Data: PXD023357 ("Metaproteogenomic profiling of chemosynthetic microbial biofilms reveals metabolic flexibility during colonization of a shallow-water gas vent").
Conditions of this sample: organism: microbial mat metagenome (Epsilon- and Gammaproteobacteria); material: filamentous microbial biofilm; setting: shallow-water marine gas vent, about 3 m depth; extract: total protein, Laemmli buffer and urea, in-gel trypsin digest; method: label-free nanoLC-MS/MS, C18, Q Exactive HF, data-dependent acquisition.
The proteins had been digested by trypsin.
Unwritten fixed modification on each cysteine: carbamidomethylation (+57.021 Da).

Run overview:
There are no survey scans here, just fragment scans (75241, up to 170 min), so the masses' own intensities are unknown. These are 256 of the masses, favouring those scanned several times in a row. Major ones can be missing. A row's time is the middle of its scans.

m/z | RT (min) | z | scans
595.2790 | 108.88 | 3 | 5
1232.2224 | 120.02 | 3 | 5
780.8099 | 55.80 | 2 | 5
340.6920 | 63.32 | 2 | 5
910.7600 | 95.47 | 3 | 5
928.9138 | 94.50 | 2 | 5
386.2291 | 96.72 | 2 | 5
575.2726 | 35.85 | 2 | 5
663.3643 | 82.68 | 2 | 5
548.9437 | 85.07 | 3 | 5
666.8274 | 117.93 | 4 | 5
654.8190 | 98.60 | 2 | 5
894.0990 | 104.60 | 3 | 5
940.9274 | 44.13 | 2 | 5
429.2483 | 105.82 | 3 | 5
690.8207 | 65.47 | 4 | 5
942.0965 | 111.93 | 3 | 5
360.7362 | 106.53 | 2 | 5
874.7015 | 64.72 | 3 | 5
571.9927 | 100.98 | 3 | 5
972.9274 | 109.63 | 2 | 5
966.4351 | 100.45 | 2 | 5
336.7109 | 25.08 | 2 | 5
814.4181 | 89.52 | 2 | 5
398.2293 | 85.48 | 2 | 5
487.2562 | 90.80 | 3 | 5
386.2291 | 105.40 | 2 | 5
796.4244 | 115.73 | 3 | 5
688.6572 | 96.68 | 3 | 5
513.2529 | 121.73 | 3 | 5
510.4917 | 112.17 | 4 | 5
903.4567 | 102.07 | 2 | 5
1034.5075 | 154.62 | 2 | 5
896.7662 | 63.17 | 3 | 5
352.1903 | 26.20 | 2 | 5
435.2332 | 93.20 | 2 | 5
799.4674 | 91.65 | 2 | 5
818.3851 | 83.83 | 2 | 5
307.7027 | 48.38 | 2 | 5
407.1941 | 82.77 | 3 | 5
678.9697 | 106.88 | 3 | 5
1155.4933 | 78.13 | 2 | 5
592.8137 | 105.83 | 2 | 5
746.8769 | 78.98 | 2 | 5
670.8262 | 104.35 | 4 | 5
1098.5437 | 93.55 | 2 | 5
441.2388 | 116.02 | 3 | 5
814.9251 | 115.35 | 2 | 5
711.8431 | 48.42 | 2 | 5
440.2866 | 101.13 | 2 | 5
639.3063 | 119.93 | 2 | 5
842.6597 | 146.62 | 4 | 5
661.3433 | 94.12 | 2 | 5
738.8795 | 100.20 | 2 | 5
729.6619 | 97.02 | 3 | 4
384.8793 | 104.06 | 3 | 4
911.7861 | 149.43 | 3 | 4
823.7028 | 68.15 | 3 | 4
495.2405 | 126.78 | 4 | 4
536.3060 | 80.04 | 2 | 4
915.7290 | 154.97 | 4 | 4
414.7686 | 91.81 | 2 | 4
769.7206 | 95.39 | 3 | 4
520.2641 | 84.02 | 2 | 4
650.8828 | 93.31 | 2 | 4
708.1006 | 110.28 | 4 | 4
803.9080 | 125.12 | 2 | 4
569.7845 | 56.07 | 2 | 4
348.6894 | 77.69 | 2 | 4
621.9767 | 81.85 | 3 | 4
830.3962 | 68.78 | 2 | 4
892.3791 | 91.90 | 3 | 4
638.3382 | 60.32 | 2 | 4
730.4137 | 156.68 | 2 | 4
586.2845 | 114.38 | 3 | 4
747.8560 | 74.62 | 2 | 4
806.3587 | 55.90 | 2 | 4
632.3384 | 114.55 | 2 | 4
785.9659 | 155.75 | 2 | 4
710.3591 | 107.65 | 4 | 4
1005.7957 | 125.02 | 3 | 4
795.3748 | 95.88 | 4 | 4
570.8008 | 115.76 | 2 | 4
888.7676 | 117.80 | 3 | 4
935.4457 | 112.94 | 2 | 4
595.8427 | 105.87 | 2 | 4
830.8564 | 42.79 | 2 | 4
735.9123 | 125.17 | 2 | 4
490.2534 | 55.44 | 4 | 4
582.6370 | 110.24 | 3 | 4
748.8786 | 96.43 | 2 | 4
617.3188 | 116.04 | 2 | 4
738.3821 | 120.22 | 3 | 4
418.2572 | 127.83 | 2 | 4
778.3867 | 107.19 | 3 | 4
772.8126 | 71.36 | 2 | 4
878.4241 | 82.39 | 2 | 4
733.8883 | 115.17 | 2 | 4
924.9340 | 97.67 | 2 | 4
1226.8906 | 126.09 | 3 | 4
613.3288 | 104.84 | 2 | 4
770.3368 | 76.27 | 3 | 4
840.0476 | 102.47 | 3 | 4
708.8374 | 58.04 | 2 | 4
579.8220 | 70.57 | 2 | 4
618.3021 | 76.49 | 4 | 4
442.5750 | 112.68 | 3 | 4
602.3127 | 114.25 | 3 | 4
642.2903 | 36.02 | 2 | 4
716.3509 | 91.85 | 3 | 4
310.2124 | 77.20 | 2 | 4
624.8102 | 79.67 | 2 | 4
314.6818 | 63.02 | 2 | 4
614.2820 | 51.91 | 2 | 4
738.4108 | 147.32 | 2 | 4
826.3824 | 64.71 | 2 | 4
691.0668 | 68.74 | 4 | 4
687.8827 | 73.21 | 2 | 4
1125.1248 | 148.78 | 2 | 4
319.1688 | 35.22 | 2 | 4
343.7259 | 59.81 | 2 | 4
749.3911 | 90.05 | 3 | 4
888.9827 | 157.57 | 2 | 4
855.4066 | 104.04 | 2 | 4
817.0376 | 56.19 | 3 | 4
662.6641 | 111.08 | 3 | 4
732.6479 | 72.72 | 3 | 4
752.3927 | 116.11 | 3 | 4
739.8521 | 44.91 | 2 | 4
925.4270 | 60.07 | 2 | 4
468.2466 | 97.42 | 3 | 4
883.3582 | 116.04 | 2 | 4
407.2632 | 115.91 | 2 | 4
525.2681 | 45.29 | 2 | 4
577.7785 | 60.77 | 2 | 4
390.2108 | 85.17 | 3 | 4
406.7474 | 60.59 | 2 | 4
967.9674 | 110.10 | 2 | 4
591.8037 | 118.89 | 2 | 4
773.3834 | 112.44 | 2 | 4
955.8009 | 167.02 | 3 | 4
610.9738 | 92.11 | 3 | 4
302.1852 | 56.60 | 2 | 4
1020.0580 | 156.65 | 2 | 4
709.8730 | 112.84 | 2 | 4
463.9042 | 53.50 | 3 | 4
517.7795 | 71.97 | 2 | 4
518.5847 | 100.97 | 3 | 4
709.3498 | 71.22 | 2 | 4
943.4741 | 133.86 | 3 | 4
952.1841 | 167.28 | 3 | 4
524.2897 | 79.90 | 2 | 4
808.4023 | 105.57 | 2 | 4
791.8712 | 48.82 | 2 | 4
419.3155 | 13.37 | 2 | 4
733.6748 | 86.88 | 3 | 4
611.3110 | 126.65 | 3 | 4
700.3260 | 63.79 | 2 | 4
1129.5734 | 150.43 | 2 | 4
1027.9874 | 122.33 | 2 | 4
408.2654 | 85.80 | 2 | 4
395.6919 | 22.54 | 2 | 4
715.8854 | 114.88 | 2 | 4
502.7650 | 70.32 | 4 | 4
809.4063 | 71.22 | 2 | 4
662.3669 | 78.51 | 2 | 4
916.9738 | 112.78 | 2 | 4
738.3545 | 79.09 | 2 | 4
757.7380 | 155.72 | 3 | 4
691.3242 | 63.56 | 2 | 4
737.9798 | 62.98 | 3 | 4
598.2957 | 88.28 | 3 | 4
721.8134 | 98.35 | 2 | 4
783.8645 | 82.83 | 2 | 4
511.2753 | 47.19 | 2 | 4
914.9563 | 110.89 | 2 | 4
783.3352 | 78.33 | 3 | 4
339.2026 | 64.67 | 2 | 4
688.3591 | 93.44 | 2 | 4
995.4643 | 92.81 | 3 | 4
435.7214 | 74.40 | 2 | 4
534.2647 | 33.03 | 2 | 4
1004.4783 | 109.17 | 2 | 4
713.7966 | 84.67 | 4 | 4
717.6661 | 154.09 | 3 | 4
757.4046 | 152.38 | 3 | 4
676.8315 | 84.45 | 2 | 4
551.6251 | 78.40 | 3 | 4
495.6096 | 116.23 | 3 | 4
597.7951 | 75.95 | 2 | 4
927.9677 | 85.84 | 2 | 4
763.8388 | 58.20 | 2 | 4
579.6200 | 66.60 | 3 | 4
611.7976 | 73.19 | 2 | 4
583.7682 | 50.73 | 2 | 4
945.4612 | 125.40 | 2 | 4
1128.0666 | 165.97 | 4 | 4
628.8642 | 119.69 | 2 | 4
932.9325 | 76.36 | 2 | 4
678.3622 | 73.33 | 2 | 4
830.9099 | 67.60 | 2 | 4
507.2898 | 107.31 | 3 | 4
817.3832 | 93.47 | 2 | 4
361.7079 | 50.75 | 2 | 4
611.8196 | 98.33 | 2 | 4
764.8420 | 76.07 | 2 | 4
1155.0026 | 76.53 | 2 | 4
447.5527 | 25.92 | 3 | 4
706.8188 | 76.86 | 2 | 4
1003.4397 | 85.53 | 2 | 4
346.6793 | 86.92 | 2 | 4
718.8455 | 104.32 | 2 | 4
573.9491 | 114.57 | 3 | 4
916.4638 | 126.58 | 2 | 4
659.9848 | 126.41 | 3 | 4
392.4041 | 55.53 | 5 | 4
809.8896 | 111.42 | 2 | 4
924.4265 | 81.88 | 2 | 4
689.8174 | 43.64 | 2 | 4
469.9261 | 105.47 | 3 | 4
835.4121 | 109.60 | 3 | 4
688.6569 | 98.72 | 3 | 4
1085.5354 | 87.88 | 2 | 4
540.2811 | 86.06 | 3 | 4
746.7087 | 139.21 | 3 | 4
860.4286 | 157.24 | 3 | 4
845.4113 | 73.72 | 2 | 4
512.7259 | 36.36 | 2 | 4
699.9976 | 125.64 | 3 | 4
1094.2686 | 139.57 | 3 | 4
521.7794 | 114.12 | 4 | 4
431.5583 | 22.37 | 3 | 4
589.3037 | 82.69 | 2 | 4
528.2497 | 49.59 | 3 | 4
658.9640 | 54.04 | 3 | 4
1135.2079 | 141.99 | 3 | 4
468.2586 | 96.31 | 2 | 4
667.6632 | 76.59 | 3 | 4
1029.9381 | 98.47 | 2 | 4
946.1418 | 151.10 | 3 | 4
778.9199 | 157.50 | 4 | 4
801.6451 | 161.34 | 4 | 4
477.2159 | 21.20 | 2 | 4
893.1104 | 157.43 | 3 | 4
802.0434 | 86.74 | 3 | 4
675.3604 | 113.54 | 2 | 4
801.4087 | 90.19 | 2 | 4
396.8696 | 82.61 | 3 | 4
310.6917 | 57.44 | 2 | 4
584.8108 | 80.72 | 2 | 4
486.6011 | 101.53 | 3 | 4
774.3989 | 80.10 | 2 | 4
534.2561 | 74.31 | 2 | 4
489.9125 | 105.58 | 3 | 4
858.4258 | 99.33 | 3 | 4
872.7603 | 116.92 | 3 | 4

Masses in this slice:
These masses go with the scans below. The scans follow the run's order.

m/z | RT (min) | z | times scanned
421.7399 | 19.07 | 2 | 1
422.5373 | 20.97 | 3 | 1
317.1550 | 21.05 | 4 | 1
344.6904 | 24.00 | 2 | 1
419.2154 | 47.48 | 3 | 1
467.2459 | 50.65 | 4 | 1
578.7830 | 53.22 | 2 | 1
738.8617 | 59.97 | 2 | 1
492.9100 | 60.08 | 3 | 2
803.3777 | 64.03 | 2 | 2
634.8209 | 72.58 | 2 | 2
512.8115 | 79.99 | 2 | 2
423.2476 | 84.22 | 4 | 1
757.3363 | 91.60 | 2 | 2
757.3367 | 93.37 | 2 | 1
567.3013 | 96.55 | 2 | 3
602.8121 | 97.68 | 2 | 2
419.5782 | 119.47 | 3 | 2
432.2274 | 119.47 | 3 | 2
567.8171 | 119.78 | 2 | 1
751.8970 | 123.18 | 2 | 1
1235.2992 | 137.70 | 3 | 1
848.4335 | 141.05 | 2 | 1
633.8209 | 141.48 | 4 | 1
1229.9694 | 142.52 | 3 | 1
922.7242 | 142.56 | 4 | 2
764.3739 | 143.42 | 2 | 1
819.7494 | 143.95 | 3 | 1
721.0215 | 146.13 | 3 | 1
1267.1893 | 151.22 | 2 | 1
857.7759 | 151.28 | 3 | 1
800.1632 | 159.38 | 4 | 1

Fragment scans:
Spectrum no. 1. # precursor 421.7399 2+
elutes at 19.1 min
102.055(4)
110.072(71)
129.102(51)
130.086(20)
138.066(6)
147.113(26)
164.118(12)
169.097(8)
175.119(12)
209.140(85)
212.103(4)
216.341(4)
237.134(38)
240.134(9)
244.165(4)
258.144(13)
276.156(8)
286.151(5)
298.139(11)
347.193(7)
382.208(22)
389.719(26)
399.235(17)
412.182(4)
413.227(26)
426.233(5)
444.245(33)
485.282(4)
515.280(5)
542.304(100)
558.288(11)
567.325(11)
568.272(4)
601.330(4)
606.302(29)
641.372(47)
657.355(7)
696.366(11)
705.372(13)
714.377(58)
Match: KGVNPAQ(deam)K
How sure: 99%
Ion assignments: y1-H2O (129.102), y1-NH3 (130.086), y1 (147.113), b2-NH3 (169.097), b5-NH3++ (240.134), y2-H2O (258.144), y2 (276.156), internal PAQ(deam) (298.139), y3 (347.193), b4-NH3 (382.208), b4 (399.235), internal NPAQ(deam) (412.182), prec-NH3++ (413.227), y4-H2O (426.233), y4 (444.245), y5 (558.288), b6 (567.325), y6 (657.355), b7 (696.366), y7 (714.377)

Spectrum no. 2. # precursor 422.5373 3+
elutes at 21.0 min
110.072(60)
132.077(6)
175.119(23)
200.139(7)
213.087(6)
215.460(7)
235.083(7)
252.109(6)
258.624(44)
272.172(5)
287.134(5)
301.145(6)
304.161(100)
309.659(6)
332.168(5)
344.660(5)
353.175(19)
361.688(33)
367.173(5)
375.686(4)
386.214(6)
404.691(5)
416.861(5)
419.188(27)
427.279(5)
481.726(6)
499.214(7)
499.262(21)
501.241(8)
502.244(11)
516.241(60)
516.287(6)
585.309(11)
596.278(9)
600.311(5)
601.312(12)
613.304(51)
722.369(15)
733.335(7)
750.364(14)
Match: NLRDNHPDER
How sure: 99%
Ion assignments: imm H (110.072), y1 (175.119), a2 (200.139), internal PD (213.087), internal NH (252.109), y4++ (258.624), y2-NH3 (287.134), y2 (304.161), b6-NH3++ (367.173), b6++ (375.686), prec-NH3+++ (416.861), y3 (419.188), b8++ (481.726), y4-NH3 (499.214), b4 (499.262), y4 (516.241), a5 (585.309), b5-NH3 (596.278), b5 (613.304), a6 (722.369), b6-NH3 (733.335), b6 (750.364)

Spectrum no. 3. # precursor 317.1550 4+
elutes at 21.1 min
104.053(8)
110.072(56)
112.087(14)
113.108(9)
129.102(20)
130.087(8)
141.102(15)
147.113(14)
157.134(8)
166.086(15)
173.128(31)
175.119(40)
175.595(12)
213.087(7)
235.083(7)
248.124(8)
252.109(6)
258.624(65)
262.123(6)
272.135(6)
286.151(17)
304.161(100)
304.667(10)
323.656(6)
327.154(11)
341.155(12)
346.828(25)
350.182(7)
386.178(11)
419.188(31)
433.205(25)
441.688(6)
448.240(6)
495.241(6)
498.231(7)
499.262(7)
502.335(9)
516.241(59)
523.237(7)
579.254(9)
Same neutral mass as scan 2, at another charge and at about the same time. The peaks in common include scan 2's b4, y1, y2, y3, y4 and y4++.
Match: NLRDNHPDER
How sure: 99%
Ion assignments: imm H (110.072), imm R-NH3 (112.087), y1 (175.119), internal PD (213.087), internal NH (252.109), y4++ (258.624), internal RD (272.135), y2-H2O (286.151), y2 (304.161), y5++ (327.154), y8+++ (346.828), internal RDN (386.178), y3 (419.188), y7++ (441.688), y4-H2O (498.231), b4 (499.262), y4 (516.241), internal RDNH (523.237)

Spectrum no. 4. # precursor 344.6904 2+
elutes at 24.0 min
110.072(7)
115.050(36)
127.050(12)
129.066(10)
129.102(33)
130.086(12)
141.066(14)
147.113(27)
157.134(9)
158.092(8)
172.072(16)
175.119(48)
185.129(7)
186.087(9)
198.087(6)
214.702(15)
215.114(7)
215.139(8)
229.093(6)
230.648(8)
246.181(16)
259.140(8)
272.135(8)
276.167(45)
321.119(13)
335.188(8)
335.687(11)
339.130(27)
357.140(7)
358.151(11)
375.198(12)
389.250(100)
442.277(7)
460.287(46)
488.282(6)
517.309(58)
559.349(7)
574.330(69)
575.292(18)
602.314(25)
Match: GGGGALTR
How sure: 95%
Ion assignments: b2 (115.050), internal GA (129.066), internal AL-CO (157.134), y1-NH3 (158.092), b3 (172.072), y1 (175.119), internal AL (185.129), internal GGA (186.087), internal LT (215.139), b4 (229.093), y4++ (230.648), y2-NH3 (259.140), y2 (276.167), prec-H2O++ (335.687), y3 (389.250), y4-H2O (442.277), y4 (460.287), y5 (517.309), y6 (574.330)

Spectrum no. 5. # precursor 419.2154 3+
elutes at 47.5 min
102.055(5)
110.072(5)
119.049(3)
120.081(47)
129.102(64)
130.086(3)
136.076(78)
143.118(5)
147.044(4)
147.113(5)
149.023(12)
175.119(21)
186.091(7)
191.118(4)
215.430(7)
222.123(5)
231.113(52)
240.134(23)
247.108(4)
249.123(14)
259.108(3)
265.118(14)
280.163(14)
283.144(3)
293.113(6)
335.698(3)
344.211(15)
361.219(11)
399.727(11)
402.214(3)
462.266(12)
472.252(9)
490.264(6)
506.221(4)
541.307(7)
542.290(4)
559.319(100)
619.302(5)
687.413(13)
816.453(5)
Match: EFYEKPTSVR
How sure: 99%
Ion assignments: a1 (102.055), imm F (120.081), imm Y (136.076), y1 (175.119), a2 (249.123), b2-H2O (259.108), internal YE-CO (265.118), y5++ (280.163), internal YE (293.113), y6-NH3++ (335.698), y6++ (344.211), y3 (361.219), y7-H2O++ (399.727), y4 (462.266), y8++ (490.264), y5-H2O (541.307), y5-NH3 (542.290), y5 (559.319), y6 (687.413), y7 (816.453)

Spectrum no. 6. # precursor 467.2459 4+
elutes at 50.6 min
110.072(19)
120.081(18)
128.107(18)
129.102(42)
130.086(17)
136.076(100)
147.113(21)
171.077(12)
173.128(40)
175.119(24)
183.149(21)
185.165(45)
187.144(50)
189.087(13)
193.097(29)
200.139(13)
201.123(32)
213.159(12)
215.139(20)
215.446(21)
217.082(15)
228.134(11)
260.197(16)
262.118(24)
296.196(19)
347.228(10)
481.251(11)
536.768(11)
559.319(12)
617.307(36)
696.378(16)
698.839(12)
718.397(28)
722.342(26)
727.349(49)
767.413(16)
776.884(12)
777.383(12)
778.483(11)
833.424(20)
Match: VTIVGYGSQGHAHANNLK
How sure: 99%
Ion assignments: imm H (110.072), y1-H2O (129.102), y1-NH3 (130.086), imm Y (136.076), y1 (147.113), a2 (173.128), internal IV-CO (185.165), internal TI-CO (187.144), internal NL-CO (200.139), b2 (201.123), internal IV (213.159), internal TI (215.139), internal NL (228.134), y2 (260.197), b3-H2O (296.196), y9++ (481.251), y10-NH3++ (536.768), y5 (559.319), y12++ (617.307), y6 (696.378), y13++ (698.839), y14++ (727.349), y7 (767.413), y15++ (776.884), y15++ 13C (777.383), y16++ (833.424)

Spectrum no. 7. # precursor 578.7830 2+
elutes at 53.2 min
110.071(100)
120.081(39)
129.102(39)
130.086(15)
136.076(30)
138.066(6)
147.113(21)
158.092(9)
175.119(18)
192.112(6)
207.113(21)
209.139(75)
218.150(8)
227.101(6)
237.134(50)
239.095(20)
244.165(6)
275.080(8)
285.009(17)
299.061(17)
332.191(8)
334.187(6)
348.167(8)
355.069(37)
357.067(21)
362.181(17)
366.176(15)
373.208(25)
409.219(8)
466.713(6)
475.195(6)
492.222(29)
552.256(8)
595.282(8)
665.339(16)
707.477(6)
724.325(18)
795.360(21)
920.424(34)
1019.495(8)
Match: HIN(deam)WICNAK
How sure: 98%
Ion assignments: imm H (110.071), y1-H2O (129.102), y1-NH3 (130.086), y1 (147.113), y2 (218.150), y3 (332.191), b3-H2O (348.167), b3 (366.176), y4-NH3 (475.195), y4 (492.222), b4 (552.256), b5 (665.339), y8 (1019.495)

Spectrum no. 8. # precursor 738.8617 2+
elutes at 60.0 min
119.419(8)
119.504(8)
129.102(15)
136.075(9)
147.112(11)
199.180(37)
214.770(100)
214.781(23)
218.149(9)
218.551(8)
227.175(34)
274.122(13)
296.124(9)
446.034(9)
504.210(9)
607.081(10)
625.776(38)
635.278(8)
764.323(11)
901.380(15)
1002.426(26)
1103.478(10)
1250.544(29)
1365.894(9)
Match: LLFTTHECQEAK
How sure: 99%
Ion assignments: y1-H2O (129.102), y1 (147.112), a2 (199.180), y2 (218.149), b2 (227.175), y10++ (625.776), y5 (635.278), y6 (764.323), y7 (901.380), y8 (1002.426), y9 (1103.478), y10 (1250.544)

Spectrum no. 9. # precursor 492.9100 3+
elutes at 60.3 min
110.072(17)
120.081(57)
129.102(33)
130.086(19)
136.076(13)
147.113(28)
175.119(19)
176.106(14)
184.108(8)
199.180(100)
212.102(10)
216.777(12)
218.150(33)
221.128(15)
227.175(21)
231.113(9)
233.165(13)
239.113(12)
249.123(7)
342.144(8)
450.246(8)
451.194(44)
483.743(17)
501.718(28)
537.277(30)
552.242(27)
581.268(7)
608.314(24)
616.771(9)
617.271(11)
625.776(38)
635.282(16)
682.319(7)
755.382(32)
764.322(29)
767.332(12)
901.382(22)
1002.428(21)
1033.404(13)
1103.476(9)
Same neutral mass as scan 8, at another charge and at about the same time. The peaks in common include scan 8's y1, y2, y5, y6, y7, y8, y9 and y10++.
Match: LLFTTHECQEAK
How sure: 99%
Ion assignments: imm H (110.072), imm F (120.081), y1-H2O (129.102), y1-NH3 (130.086), y1 (147.113), a2 (199.180), y2 (218.150), internal FT-CO (221.128), b2 (227.175), internal FT-H2O (231.113), internal TH (239.113), internal FT (249.123), y7++ (451.194), y8++ (501.718), y9++ (552.242), y10-H2O++ (616.771), y5-H2O (617.271), y10++ (625.776), y5 (635.282), y11++ (682.319), y6 (764.322), y7 (901.382), y8 (1002.428), y9 (1103.476)

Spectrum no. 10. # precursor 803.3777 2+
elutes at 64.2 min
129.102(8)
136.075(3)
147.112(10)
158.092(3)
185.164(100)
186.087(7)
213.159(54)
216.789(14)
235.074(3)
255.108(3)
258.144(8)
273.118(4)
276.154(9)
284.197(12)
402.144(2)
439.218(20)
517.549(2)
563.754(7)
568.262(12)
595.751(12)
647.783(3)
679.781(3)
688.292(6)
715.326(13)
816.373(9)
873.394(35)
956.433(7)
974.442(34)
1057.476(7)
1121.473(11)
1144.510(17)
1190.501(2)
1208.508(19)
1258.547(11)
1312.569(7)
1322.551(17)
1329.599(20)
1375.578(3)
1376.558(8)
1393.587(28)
Match: VIANSM(ox)TGTFEYEK
How sure: 99%
Ion assignments: y1-H2O (129.102), imm Y (136.075), y1 (147.112), internal AN-CO (158.092), a2 (185.164), internal AN (186.087), b2 (213.159), internal SM(ox) (235.074), internal ANS-H2O (255.108), y2-H2O (258.144), internal ANS (273.118), y2 (276.154), b3 (284.197), y3 (439.218), y4 (568.262), y10-H2O++ (595.751), y12-H2O++ (688.292), y5 (715.326), y6 (816.373), y7 (873.394), y8-H2O (956.433), y8 (974.442), y9-CH4SO (1057.476), y9 (1121.473), y10-CH4SO (1144.510), y10-H2O (1190.501), y10 (1208.508), y11-CH4SO (1258.547), y11 (1322.551), y12-H2O (1375.578), y12-NH3 (1376.558), y12 (1393.587)

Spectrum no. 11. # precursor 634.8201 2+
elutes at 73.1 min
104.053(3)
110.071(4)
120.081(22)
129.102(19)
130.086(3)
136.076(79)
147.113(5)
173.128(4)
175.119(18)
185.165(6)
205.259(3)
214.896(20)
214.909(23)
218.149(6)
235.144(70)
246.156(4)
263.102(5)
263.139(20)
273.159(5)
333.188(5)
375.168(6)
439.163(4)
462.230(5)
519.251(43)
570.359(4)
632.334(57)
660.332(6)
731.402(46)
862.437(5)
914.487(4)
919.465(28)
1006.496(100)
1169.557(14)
Match: VYSGMVIGESAR
How sure: 99%
Ion assignments: imm M (104.053), imm Y (136.076), y1 (175.119), a2 (235.144), y2 (246.156), b2 (263.139), y3 (333.188), internal SGMV (375.168), internal YSGM (439.163), y4 (462.230), y5 (519.251), y6 (632.334), y7 (731.402), y8 (862.437), y9 (919.465), y10 (1006.496), y11 (1169.557)

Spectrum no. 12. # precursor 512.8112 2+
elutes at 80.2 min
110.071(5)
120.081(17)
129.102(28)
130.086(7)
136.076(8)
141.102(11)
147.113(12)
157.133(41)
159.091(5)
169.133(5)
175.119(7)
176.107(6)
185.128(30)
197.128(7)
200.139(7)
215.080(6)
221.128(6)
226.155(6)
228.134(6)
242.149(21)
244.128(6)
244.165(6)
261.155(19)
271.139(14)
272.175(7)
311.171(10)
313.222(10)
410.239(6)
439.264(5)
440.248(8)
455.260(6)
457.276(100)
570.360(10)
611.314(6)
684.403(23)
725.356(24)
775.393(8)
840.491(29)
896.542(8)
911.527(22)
Match: IAGVNIPVNK
How sure: 99%
Ion assignments: y1-H2O (129.102), y1-NH3 (130.086), y1 (147.113), a2 (157.133), internal PV-CO (169.133), b2 (185.128), internal PV (197.128), internal NI-CO (200.139), internal NI (228.134), b3 (242.149), y2-NH3 (244.128), y2 (261.155), internal GVN (271.139), internal PVN (311.171), y4-H2O (439.264), y4-NH3 (440.248), b5 (455.260), y4 (457.276), y5 (570.360), y6 (684.403), y8 (840.491), y9 (911.527)

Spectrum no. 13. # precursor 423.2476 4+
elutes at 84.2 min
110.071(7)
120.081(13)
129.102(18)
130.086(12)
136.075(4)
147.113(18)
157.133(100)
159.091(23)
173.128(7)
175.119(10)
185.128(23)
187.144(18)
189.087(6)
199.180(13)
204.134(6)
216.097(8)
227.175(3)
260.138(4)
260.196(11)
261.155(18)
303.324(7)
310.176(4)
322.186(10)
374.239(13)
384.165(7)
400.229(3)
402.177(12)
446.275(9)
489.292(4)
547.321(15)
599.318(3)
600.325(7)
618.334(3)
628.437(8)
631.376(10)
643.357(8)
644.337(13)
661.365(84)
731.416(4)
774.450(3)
Match: unknown

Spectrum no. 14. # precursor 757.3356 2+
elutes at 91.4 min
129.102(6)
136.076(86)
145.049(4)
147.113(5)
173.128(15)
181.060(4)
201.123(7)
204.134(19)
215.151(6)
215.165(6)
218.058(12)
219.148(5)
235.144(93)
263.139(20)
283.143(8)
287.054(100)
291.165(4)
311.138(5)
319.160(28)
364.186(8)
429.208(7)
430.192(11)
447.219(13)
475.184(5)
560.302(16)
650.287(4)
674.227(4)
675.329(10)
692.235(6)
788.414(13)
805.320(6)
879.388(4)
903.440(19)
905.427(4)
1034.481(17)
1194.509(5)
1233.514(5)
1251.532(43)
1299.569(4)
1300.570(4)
Match: FVGCM(ox)DLDIQN(deam)GK
How sure: 99%
Ion assignments: y1-H2O (129.102), y1 (147.113), y2 (204.134), a2 (219.148), y3 (319.160), y4-H2O (429.208), y4-NH3 (430.192), y4 (447.219), y5 (560.302), y6 (675.329), y7 (788.414), y8 (903.440)

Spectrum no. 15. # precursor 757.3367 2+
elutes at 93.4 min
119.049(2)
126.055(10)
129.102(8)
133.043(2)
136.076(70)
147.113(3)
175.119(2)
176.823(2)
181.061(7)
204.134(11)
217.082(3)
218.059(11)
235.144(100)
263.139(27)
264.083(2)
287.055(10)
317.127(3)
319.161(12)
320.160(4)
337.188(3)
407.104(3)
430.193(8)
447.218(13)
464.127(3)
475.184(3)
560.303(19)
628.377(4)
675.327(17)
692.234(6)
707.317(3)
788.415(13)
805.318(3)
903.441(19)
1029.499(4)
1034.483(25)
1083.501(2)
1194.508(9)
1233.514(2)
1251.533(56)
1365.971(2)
The same precursor as scan 14, but 2 min later. Shared peaks include scan 14's y1, y2, y3, y4, y5, y6, y7 and y8.
Match: FVGCM(ox)DLDIQN(deam)GK
How sure: 99%
Ion assignments: y1-H2O (129.102), imm C(cam) (133.043), y1 (147.113), y2 (204.134), internal VGC (317.127), y3 (319.161), y4-NH3 (430.193), y4 (447.218), y5 (560.303), y6 (675.327), y7 (788.415), y8 (903.441)

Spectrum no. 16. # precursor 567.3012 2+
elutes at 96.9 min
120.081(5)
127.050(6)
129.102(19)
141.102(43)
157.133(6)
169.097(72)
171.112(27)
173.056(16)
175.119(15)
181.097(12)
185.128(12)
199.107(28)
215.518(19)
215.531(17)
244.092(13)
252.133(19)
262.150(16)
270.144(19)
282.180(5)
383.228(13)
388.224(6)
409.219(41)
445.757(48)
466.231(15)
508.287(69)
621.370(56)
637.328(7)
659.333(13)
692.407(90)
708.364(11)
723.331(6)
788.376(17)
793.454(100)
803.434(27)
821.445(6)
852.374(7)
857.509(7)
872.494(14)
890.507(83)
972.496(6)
Match: GDAPTALVFSR
How sure: 99%
Ion assignments: imm F (120.081), internal AP-CO (141.102), internal AL-CO (157.133), internal AP (169.097), internal PT-CO (171.112), b2 (173.056), y1 (175.119), internal PT-H2O (181.097), internal AL (185.128), internal PT (199.107), b3 (244.092), internal APT-H2O (252.133), y2 (262.150), internal APT (270.144), internal PTAL (383.228), y7-H2O++ (388.224), y3 (409.219), y8++ (445.757), y4 (508.287), y5 (621.370), y6 (692.407), y7 (793.454), y8-H2O (872.494), y8 (890.507)

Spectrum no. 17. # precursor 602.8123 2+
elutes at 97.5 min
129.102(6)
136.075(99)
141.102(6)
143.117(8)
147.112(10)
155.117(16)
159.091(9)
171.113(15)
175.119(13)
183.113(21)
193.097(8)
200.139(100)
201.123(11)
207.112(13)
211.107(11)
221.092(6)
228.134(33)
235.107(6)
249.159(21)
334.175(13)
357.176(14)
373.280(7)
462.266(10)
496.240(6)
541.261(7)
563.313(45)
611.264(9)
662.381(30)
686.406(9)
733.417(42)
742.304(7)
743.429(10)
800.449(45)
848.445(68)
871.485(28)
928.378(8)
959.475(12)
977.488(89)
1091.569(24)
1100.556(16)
Match: NLEDAVTSLSR
How sure: 99%
Ion assignments: internal AV-CO (143.117), internal AV (171.113), y1 (175.119), internal VT-H2O (183.113), a2 (200.139), internal VT (201.123), b2-NH3 (211.107), b2 (228.134), b3 (357.176), y4 (462.266), y5 (563.313), y6 (662.381), y7 (733.417), y8 (848.445), y9-H2O (959.475), y9 (977.488)

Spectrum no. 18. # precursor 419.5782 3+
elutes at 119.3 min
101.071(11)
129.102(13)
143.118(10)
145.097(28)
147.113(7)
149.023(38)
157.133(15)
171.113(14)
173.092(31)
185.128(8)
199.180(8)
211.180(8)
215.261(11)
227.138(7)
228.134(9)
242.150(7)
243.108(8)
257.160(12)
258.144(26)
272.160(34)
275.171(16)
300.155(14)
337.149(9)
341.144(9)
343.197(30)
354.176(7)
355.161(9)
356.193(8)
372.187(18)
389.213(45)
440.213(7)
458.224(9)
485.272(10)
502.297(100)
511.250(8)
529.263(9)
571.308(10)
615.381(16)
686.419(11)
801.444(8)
Match: TAVAIDAILNQK
How sure: 40%
Not ruled out: ATVAIDAIINQK, 40%; TAVAIDAIINQK, 20%
Ion assignments for the leading candidate: imm Q (101.071), y1-H2O (129.102), internal AV-CO (143.118), a2 (145.097), y1 (147.113), internal AI-CO (157.133), internal AV (171.113), b2 (173.092), internal AI (185.128), internal LN (228.134), internal AVA (242.150), internal NQ (243.108), y2-H2O (257.160), y2-NH3 (258.144), b3 (272.160), y2 (275.171), internal AID (300.155), b4 (343.197), internal LNQ (356.193), y3-NH3 (372.187), y3 (389.213), y4-NH3 (485.272), y4 (502.297), b6 (571.308), y5 (615.381), y6 (686.419), y7 (801.444)

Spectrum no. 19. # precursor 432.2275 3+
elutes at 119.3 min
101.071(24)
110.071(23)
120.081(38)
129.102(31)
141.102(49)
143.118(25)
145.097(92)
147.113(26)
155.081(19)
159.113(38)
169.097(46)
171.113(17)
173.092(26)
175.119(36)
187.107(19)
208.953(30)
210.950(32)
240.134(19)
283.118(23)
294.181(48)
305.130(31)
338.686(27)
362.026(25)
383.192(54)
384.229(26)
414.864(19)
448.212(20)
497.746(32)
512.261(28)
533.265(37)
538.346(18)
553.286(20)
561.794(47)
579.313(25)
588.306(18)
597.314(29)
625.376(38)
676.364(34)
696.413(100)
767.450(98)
Match: TAVAIDAILNQK + a calcium ion in place of two protons (+37.947 Da) (site open)
How sure: 20%
Not ruled out: TACTRLVGFNR, 15%; TAVAIDAIINQK with a calcium ion in place of two protons (+37.947 Da) (unlocalised), 10%
Ion assignments for the leading candidate: imm Q (101.071), y1-H2O (129.102), a2 (145.097), y1 (147.113), b2-H2O (155.081), b2 (173.092), y9++ (512.261), y10-NH3++ (553.286), y10++ (561.794), y11-H2O++ (588.306), y11++ (597.314)

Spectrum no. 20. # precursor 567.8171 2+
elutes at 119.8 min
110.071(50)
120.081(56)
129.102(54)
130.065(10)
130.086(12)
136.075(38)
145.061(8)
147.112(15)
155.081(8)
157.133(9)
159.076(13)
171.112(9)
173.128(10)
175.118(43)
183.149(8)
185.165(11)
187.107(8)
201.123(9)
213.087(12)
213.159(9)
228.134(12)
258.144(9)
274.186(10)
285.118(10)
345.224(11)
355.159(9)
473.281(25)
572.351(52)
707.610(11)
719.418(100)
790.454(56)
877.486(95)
Match: SGLSAFVQAVR
How sure: 99%
Ion assignments: imm F (120.081), b2 (145.061), internal SA (159.076), internal GL (171.112), internal LS-CO (173.128), y1 (175.118), internal LS (201.123), internal VQ (228.134), b3 (258.144), y2 (274.186), y3 (345.224), y4 (473.281), y5 (572.351), y6 (719.418), y7 (790.454), y8 (877.486)

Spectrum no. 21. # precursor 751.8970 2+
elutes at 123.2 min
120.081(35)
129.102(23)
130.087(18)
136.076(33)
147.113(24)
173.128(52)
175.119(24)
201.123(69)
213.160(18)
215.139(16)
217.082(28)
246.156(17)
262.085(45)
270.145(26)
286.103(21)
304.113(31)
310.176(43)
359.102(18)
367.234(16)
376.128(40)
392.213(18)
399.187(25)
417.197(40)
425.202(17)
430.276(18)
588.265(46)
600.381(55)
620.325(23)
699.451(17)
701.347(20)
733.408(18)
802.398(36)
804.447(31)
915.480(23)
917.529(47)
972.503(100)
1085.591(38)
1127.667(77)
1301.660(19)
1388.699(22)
Match: M(ox)NNPILAIDIGSTK
How sure: 99%
Ion assignments: y1-H2O (129.102), y1-NH3 (130.087), y1 (147.113), b2 (262.085), b3-NH3 (359.102), b3 (376.128), y4 (392.213), y6 (620.325), y7 (733.408), y8 (804.447), y9 (917.529), y11 (1127.667)

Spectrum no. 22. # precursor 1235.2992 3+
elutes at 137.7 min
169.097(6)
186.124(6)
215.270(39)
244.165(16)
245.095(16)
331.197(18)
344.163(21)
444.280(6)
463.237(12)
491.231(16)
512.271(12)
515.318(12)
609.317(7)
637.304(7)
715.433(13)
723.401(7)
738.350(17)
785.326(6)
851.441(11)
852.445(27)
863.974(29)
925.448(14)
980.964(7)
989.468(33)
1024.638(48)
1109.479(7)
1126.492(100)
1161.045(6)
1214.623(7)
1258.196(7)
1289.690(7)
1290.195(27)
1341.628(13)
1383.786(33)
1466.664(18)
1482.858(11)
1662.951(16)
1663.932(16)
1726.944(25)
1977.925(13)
Match: NVQTGHTLCDPDKPATLEPM(ox)VFPDPVISIAVTPK
How sure: 90%
Ion assignments: internal PA (169.097), a2 (186.124), y2 (244.165), internal PM(ox) (245.095), internal PM(ox)V (344.163), y4 (444.280), internal PM(ox)VF (491.231), internal PATLE (512.271), y5 (515.318), b6 (637.304), y7 (715.433), b7 (738.350), b8 (851.441), y16++ (863.974), b18-NH3++ (980.964), b18++ (989.468), y10 (1024.638), b10 (1126.492), b21++ (1161.045), y24++ (1289.690), y13 (1383.786), b13 (1466.664), y14 (1482.858), y16-CH4SO (1662.951), y16 (1726.944), b18 (1977.925)

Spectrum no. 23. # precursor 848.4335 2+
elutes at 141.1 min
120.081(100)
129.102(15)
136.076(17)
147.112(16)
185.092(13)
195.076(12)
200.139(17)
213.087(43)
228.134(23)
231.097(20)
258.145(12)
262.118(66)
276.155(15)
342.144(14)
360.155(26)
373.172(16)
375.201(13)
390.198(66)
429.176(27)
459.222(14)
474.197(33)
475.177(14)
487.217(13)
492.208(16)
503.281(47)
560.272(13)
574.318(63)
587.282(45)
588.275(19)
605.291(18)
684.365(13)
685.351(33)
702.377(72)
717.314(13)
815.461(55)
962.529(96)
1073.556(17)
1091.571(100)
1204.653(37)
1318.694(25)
Match: ETFNLEFIQALNEK
How sure: 99%
Ion assignments: imm F (120.081), y1-H2O (129.102), y1 (147.112), internal NL-CO (200.139), b2-H2O (213.087), internal NL (228.134), b2 (231.097), y2-H2O (258.145), internal FN (262.118), y2 (276.155), b3-H2O (360.155), y3-NH3 (373.172), internal FNL (375.201), y3 (390.198), b4-H2O (474.197), b4-NH3 (475.177), b4 (492.208), y4 (503.281), y5 (574.318), b5-H2O (587.282), b5 (605.291), y6-H2O (684.365), y6-NH3 (685.351), y6 (702.377), b6-NH3 (717.314), y7 (815.461), y8 (962.529), y9-H2O (1073.556), y9 (1091.571), y10 (1204.653), y11 (1318.694)

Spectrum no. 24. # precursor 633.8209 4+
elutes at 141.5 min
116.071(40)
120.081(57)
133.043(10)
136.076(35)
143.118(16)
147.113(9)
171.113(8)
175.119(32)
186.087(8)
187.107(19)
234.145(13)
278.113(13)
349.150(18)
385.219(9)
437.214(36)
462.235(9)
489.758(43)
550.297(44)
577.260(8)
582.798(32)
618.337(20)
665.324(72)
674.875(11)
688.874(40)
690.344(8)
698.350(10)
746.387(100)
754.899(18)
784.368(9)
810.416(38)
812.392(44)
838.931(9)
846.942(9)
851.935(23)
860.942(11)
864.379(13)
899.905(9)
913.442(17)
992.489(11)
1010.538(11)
Match: IDRPGARPDWVLDQTFDLFDR
How sure: 99%
Ion assignments: imm F (120.081), y1 (175.119), b3 (385.219), y3 (437.214), b9++ (489.758), y4 (550.297), b10++ (582.798), y5 (665.324), b12++ (688.874), b13++ (746.387), b14++ (810.416), y6 (812.392), b15-H2O++ (851.935), b15++ (860.942), y7 (913.442)

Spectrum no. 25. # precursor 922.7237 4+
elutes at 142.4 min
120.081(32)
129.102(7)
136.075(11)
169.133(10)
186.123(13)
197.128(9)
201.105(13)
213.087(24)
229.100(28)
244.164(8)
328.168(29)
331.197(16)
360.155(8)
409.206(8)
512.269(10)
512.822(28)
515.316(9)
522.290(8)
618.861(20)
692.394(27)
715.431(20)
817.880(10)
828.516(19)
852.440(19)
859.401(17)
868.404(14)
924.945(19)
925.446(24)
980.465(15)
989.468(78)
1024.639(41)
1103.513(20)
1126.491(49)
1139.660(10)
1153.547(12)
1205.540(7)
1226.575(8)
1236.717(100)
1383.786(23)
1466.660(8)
Relative to scan 22, the neutral mass is about 16.01 Da lighter. Shared peaks include that scan's b10, b13, b18++, y2, y5, y7, y10 and y13.
Match: NVQTGHTLCDPDKPATLEPMVFPDPVISIAVTPK
How sure: 90%
Ion assignments: imm F (120.081), y1-H2O (129.102), internal PV-CO (169.133), a2 (186.123), internal PV (197.128), internal PM-CO (201.105), internal DP (213.087), internal PM (229.100), y2 (244.164), internal PMV (328.168), internal FPD (360.155), internal PDPV (409.206), internal PATLE (512.269), y10++ (512.822), y5 (515.316), internal PDPVI (522.290), y12++ (618.861), y13++ (692.394), y7 (715.431), b15++ (817.880), y8 (828.516), b16-H2O++ (859.401), b16++ (868.404), b17++ (924.945), b17++ 13C (925.446), b18-H2O++ (980.465), b18++ (989.468), y10 (1024.639), b20++ (1103.513), b10 (1126.491), y11 (1139.660), b11-H2O (1205.540), b22++ (1226.575), y12 (1236.717), y13 (1383.786), b13 (1466.660)

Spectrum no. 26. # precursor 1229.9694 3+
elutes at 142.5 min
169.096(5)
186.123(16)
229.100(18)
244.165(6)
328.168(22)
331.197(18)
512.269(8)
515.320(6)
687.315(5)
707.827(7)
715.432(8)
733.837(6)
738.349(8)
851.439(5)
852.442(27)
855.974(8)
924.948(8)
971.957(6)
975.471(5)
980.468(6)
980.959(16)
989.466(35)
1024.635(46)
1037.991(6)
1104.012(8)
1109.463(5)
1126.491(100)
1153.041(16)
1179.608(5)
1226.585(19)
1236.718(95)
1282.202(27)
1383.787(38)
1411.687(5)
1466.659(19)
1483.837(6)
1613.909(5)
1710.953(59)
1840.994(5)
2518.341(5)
The same neutral mass as scan 25, at another charge and at about the same time. The peaks in common include that scan's b18++, b22++, y2, y5, y7, y10, y12 and y13.
Match: NVQTGHTLCDPDKPATLEPMVFPDPVISIAVTPK
How sure: 90%
Ion assignments: internal PA (169.096), a2 (186.123), internal PM (229.100), y2 (244.165), internal PMV (328.168), internal PATLE (512.269), y5 (515.320), internal PMVFPD (687.315), y7 (715.432), b13++ (733.837), b7 (738.349), b8 (851.439), y16++ (855.974), b17++ (924.948), b18-H2O++ (980.468), b18-NH3++ (980.959), b18++ (989.466), y10 (1024.635), b19++ (1037.991), b10-NH3 (1109.463), b10 (1126.491), b21++ (1153.041), b22++ (1226.585), y12 (1236.718), y13 (1383.787), b13 (1466.659), y15 (1613.909), y16 (1710.953)

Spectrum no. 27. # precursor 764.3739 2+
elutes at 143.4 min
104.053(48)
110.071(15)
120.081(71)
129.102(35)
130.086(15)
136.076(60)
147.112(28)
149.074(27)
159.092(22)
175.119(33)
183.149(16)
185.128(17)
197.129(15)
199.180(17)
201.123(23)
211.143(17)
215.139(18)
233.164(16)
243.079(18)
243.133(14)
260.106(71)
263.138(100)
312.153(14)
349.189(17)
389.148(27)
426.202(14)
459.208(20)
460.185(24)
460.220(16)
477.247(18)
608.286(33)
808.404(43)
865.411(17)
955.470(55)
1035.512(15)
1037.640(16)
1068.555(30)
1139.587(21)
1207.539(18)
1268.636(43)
Match: MQEALFSLMQMAK
How sure: 99%
Ion assignments: imm M (104.053), imm F (120.081), y1-H2O (129.102), y1-NH3 (130.086), y1 (147.112), internal AL (185.128), y2-NH3 (201.123), b2-NH3 (243.079), b2 (260.106), y3 (349.189), b3 (389.148), b4 (460.185), y4-NH3 (460.220), y4 (477.247), y5 (608.286), y7 (808.404), y8 (955.470), y9 (1068.555), y10 (1139.587), y11 (1268.636)

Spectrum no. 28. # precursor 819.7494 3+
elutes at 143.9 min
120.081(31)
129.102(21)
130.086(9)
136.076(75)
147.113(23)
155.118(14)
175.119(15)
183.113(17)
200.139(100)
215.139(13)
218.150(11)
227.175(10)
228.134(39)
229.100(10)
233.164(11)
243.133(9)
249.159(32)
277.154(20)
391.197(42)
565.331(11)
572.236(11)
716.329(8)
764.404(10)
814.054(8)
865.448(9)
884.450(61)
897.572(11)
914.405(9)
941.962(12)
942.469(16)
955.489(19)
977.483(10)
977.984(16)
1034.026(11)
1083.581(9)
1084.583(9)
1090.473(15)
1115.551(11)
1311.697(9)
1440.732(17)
Match: NLYLAN(deam)PMVEDLKFQDFSLAK
How sure: 99%
Ion assignments: imm F (120.081), y1-H2O (129.102), y1-NH3 (130.086), imm Y (136.076), y1 (147.113), a2 (200.139), y2 (218.150), b2 (228.134), internal PM (229.100), internal LY-CO (249.159), internal LY (277.154), b3 (391.197), y5 (565.331), internal PMVED (572.236), y15++ (884.450), y16++ (941.962), y16++ 13C (942.469), y8 (955.489), y17++ (977.483), y17++ 13C (977.984), y18++ (1034.026), y9 (1083.581), y9 13C (1084.583), y19++ (1115.551), y11 (1311.697), y12 (1440.732)

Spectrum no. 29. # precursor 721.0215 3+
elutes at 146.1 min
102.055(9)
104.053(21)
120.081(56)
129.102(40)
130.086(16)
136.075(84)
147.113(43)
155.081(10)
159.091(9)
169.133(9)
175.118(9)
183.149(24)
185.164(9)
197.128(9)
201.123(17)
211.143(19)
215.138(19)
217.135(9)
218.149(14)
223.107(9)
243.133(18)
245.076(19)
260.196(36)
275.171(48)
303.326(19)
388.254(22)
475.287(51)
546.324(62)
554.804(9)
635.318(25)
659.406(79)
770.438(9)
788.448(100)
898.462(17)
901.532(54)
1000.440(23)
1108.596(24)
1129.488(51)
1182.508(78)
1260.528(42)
Match: KMDFISYDEMLELASLGAK
How sure: 99%
Ion assignments: imm E (102.055), imm M (104.053), imm F (120.081), y1-H2O (129.102), y1-NH3 (130.086), imm Y (136.075), y1 (147.113), y2-NH3 (201.123), internal LE-CO (215.138), y2 (218.149), internal LE (243.133), internal DE (245.076), y3 (275.171), y4 (388.254), y5 (475.287), y6 (546.324), b5 (635.318), y7 (659.406), y8-H2O (770.438), y8 (788.448), y9 (901.532), b8 (1000.440), b9 (1129.488), b10 (1260.528)

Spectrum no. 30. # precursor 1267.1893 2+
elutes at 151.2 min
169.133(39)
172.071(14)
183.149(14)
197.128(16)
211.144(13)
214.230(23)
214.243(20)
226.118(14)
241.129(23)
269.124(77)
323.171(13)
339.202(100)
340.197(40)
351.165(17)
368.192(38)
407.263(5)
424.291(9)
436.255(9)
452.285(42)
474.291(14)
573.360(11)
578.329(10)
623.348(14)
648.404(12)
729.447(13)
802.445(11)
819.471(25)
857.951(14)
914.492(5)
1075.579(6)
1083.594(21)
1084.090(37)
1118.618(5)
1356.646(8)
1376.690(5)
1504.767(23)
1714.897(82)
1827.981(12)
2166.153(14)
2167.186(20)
Match: GNPVPIQLPIGAEENFQGVVDLVK
How sure: 99%
Ion assignments: internal PV-CO (169.133), b2 (172.071), internal PI-CO (183.149), internal PV (197.128), internal PI (211.144), a3 (241.129), b3 (269.124), internal PIQ (339.202), a4 (340.197), b4-NH3 (351.165), b4 (368.192), internal PVPI (407.263), internal PIQL (452.285), y4 (474.291), y5 (573.360), b6 (578.329), internal PVPIQL (648.404), y7 (729.447), b8-NH3 (802.445), b8 (819.471), y16++ (857.951), y17++ (914.492), y20++ (1083.594), y20++ 13C (1084.090), y10 (1118.618), y12 (1376.690), y14 (1504.767), y16 (1714.897), y17 (1827.981)

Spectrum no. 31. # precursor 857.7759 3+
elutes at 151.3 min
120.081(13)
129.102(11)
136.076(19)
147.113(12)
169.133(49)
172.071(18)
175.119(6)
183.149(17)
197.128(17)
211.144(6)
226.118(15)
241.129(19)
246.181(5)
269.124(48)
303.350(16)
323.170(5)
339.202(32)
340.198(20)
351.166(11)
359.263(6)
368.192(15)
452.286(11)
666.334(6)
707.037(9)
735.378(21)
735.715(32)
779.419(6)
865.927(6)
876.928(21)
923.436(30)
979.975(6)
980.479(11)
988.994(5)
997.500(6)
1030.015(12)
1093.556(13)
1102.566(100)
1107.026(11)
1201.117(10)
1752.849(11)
Match: GNPVPIQLPIGAEENFQGVVDLVK with a calcium ion in place of two protons (+37.947 Da); the site is not settled
How sure: 40%
Ion assignments: imm F (120.081), y1-H2O (129.102), y1 (147.113), internal PV-CO (169.133), b2 (172.071), internal PI-CO (183.149), internal PV (197.128), internal PI (211.144), a3 (241.129), y2 (246.181), b3 (269.124), internal PIQ (339.202), a4 (340.198), b4-NH3 (351.166), y3 (359.263), b4 (368.192), internal PIQL (452.286), y16++ (876.928), y18++ (997.500), y20-H2O++ (1093.556), y20++ (1102.566), y16 (1752.849)

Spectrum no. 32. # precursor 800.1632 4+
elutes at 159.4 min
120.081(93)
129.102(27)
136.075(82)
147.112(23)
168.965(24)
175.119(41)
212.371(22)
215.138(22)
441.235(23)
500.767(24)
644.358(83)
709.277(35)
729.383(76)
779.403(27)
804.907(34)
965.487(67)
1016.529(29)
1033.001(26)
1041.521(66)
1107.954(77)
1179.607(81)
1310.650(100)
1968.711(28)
Match: KVSGVSGNLSSVGSDTLANLMTLWAEEFKR via the M+1 peak
How sure: 90%
Ion assignments: imm F (120.081), y1 (175.119), internal TL (215.138), b8 (729.383), y6 (779.403), y13++ (804.907), y7 (965.487), b11 (1016.529), y18-NH3++ (1033.001), y18++ (1041.521), y9 (1179.607), y10 (1310.650)

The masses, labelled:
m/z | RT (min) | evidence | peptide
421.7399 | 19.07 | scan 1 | KGVNPAQ(deam)K
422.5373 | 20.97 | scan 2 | NLRDNHPDER
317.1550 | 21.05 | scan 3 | NLRDNHPDER
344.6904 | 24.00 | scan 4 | GGGGALTR
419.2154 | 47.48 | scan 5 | EFYEKPTSVR
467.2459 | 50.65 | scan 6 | VTIVGYGSQGHAHANNLK
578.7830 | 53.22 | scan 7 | HIN(deam)WICNAK
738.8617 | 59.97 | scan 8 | LLFTTHECQEAK
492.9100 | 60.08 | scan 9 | LLFTTHECQEAK
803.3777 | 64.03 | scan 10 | VIANSM(ox)TGTFEYEK
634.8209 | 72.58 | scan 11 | VYSGMVIGESAR
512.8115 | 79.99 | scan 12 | IAGVNIPVNK
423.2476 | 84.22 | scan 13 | unassigned
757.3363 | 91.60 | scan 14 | FVGCM(ox)DLDIQN(deam)GK
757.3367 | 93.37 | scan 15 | FVGCM(ox)DLDIQN(deam)GK
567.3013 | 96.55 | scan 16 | GDAPTALVFSR
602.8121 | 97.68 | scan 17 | NLEDAVTSLSR
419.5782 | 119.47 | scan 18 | TAVAIDAILNQK (only a guess)
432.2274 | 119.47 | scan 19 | TAVAIDAILNQK + a calcium ion in place of two protons (+37.947 Da) (site open) (only a guess)
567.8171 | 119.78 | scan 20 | SGLSAFVQAVR
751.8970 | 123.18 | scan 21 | M(ox)NNPILAIDIGSTK
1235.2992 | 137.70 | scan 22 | NVQTGHTLCDPDKPATLEPM(ox)VFPDPVISIAVTPK
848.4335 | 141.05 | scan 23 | ETFNLEFIQALNEK
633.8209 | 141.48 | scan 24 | IDRPGARPDWVLDQTFDLFDR
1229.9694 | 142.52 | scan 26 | NVQTGHTLCDPDKPATLEPMVFPDPVISIAVTPK
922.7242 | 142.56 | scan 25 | NVQTGHTLCDPDKPATLEPMVFPDPVISIAVTPK
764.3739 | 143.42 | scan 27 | MQEALFSLMQMAK
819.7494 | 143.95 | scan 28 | NLYLAN(deam)PMVEDLKFQDFSLAK
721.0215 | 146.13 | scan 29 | KMDFISYDEMLELASLGAK
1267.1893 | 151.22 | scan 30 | GNPVPIQLPIGAEENFQGVVDLVK
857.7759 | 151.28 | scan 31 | GNPVPIQLPIGAEENFQGVVDLVK + a calcium ion in place of two protons (+37.947 Da) (site open) (only a guess)
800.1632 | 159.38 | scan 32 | KVSGVSGNLSSVGSDTLANLMTLWAEEFKR via the M+1 peak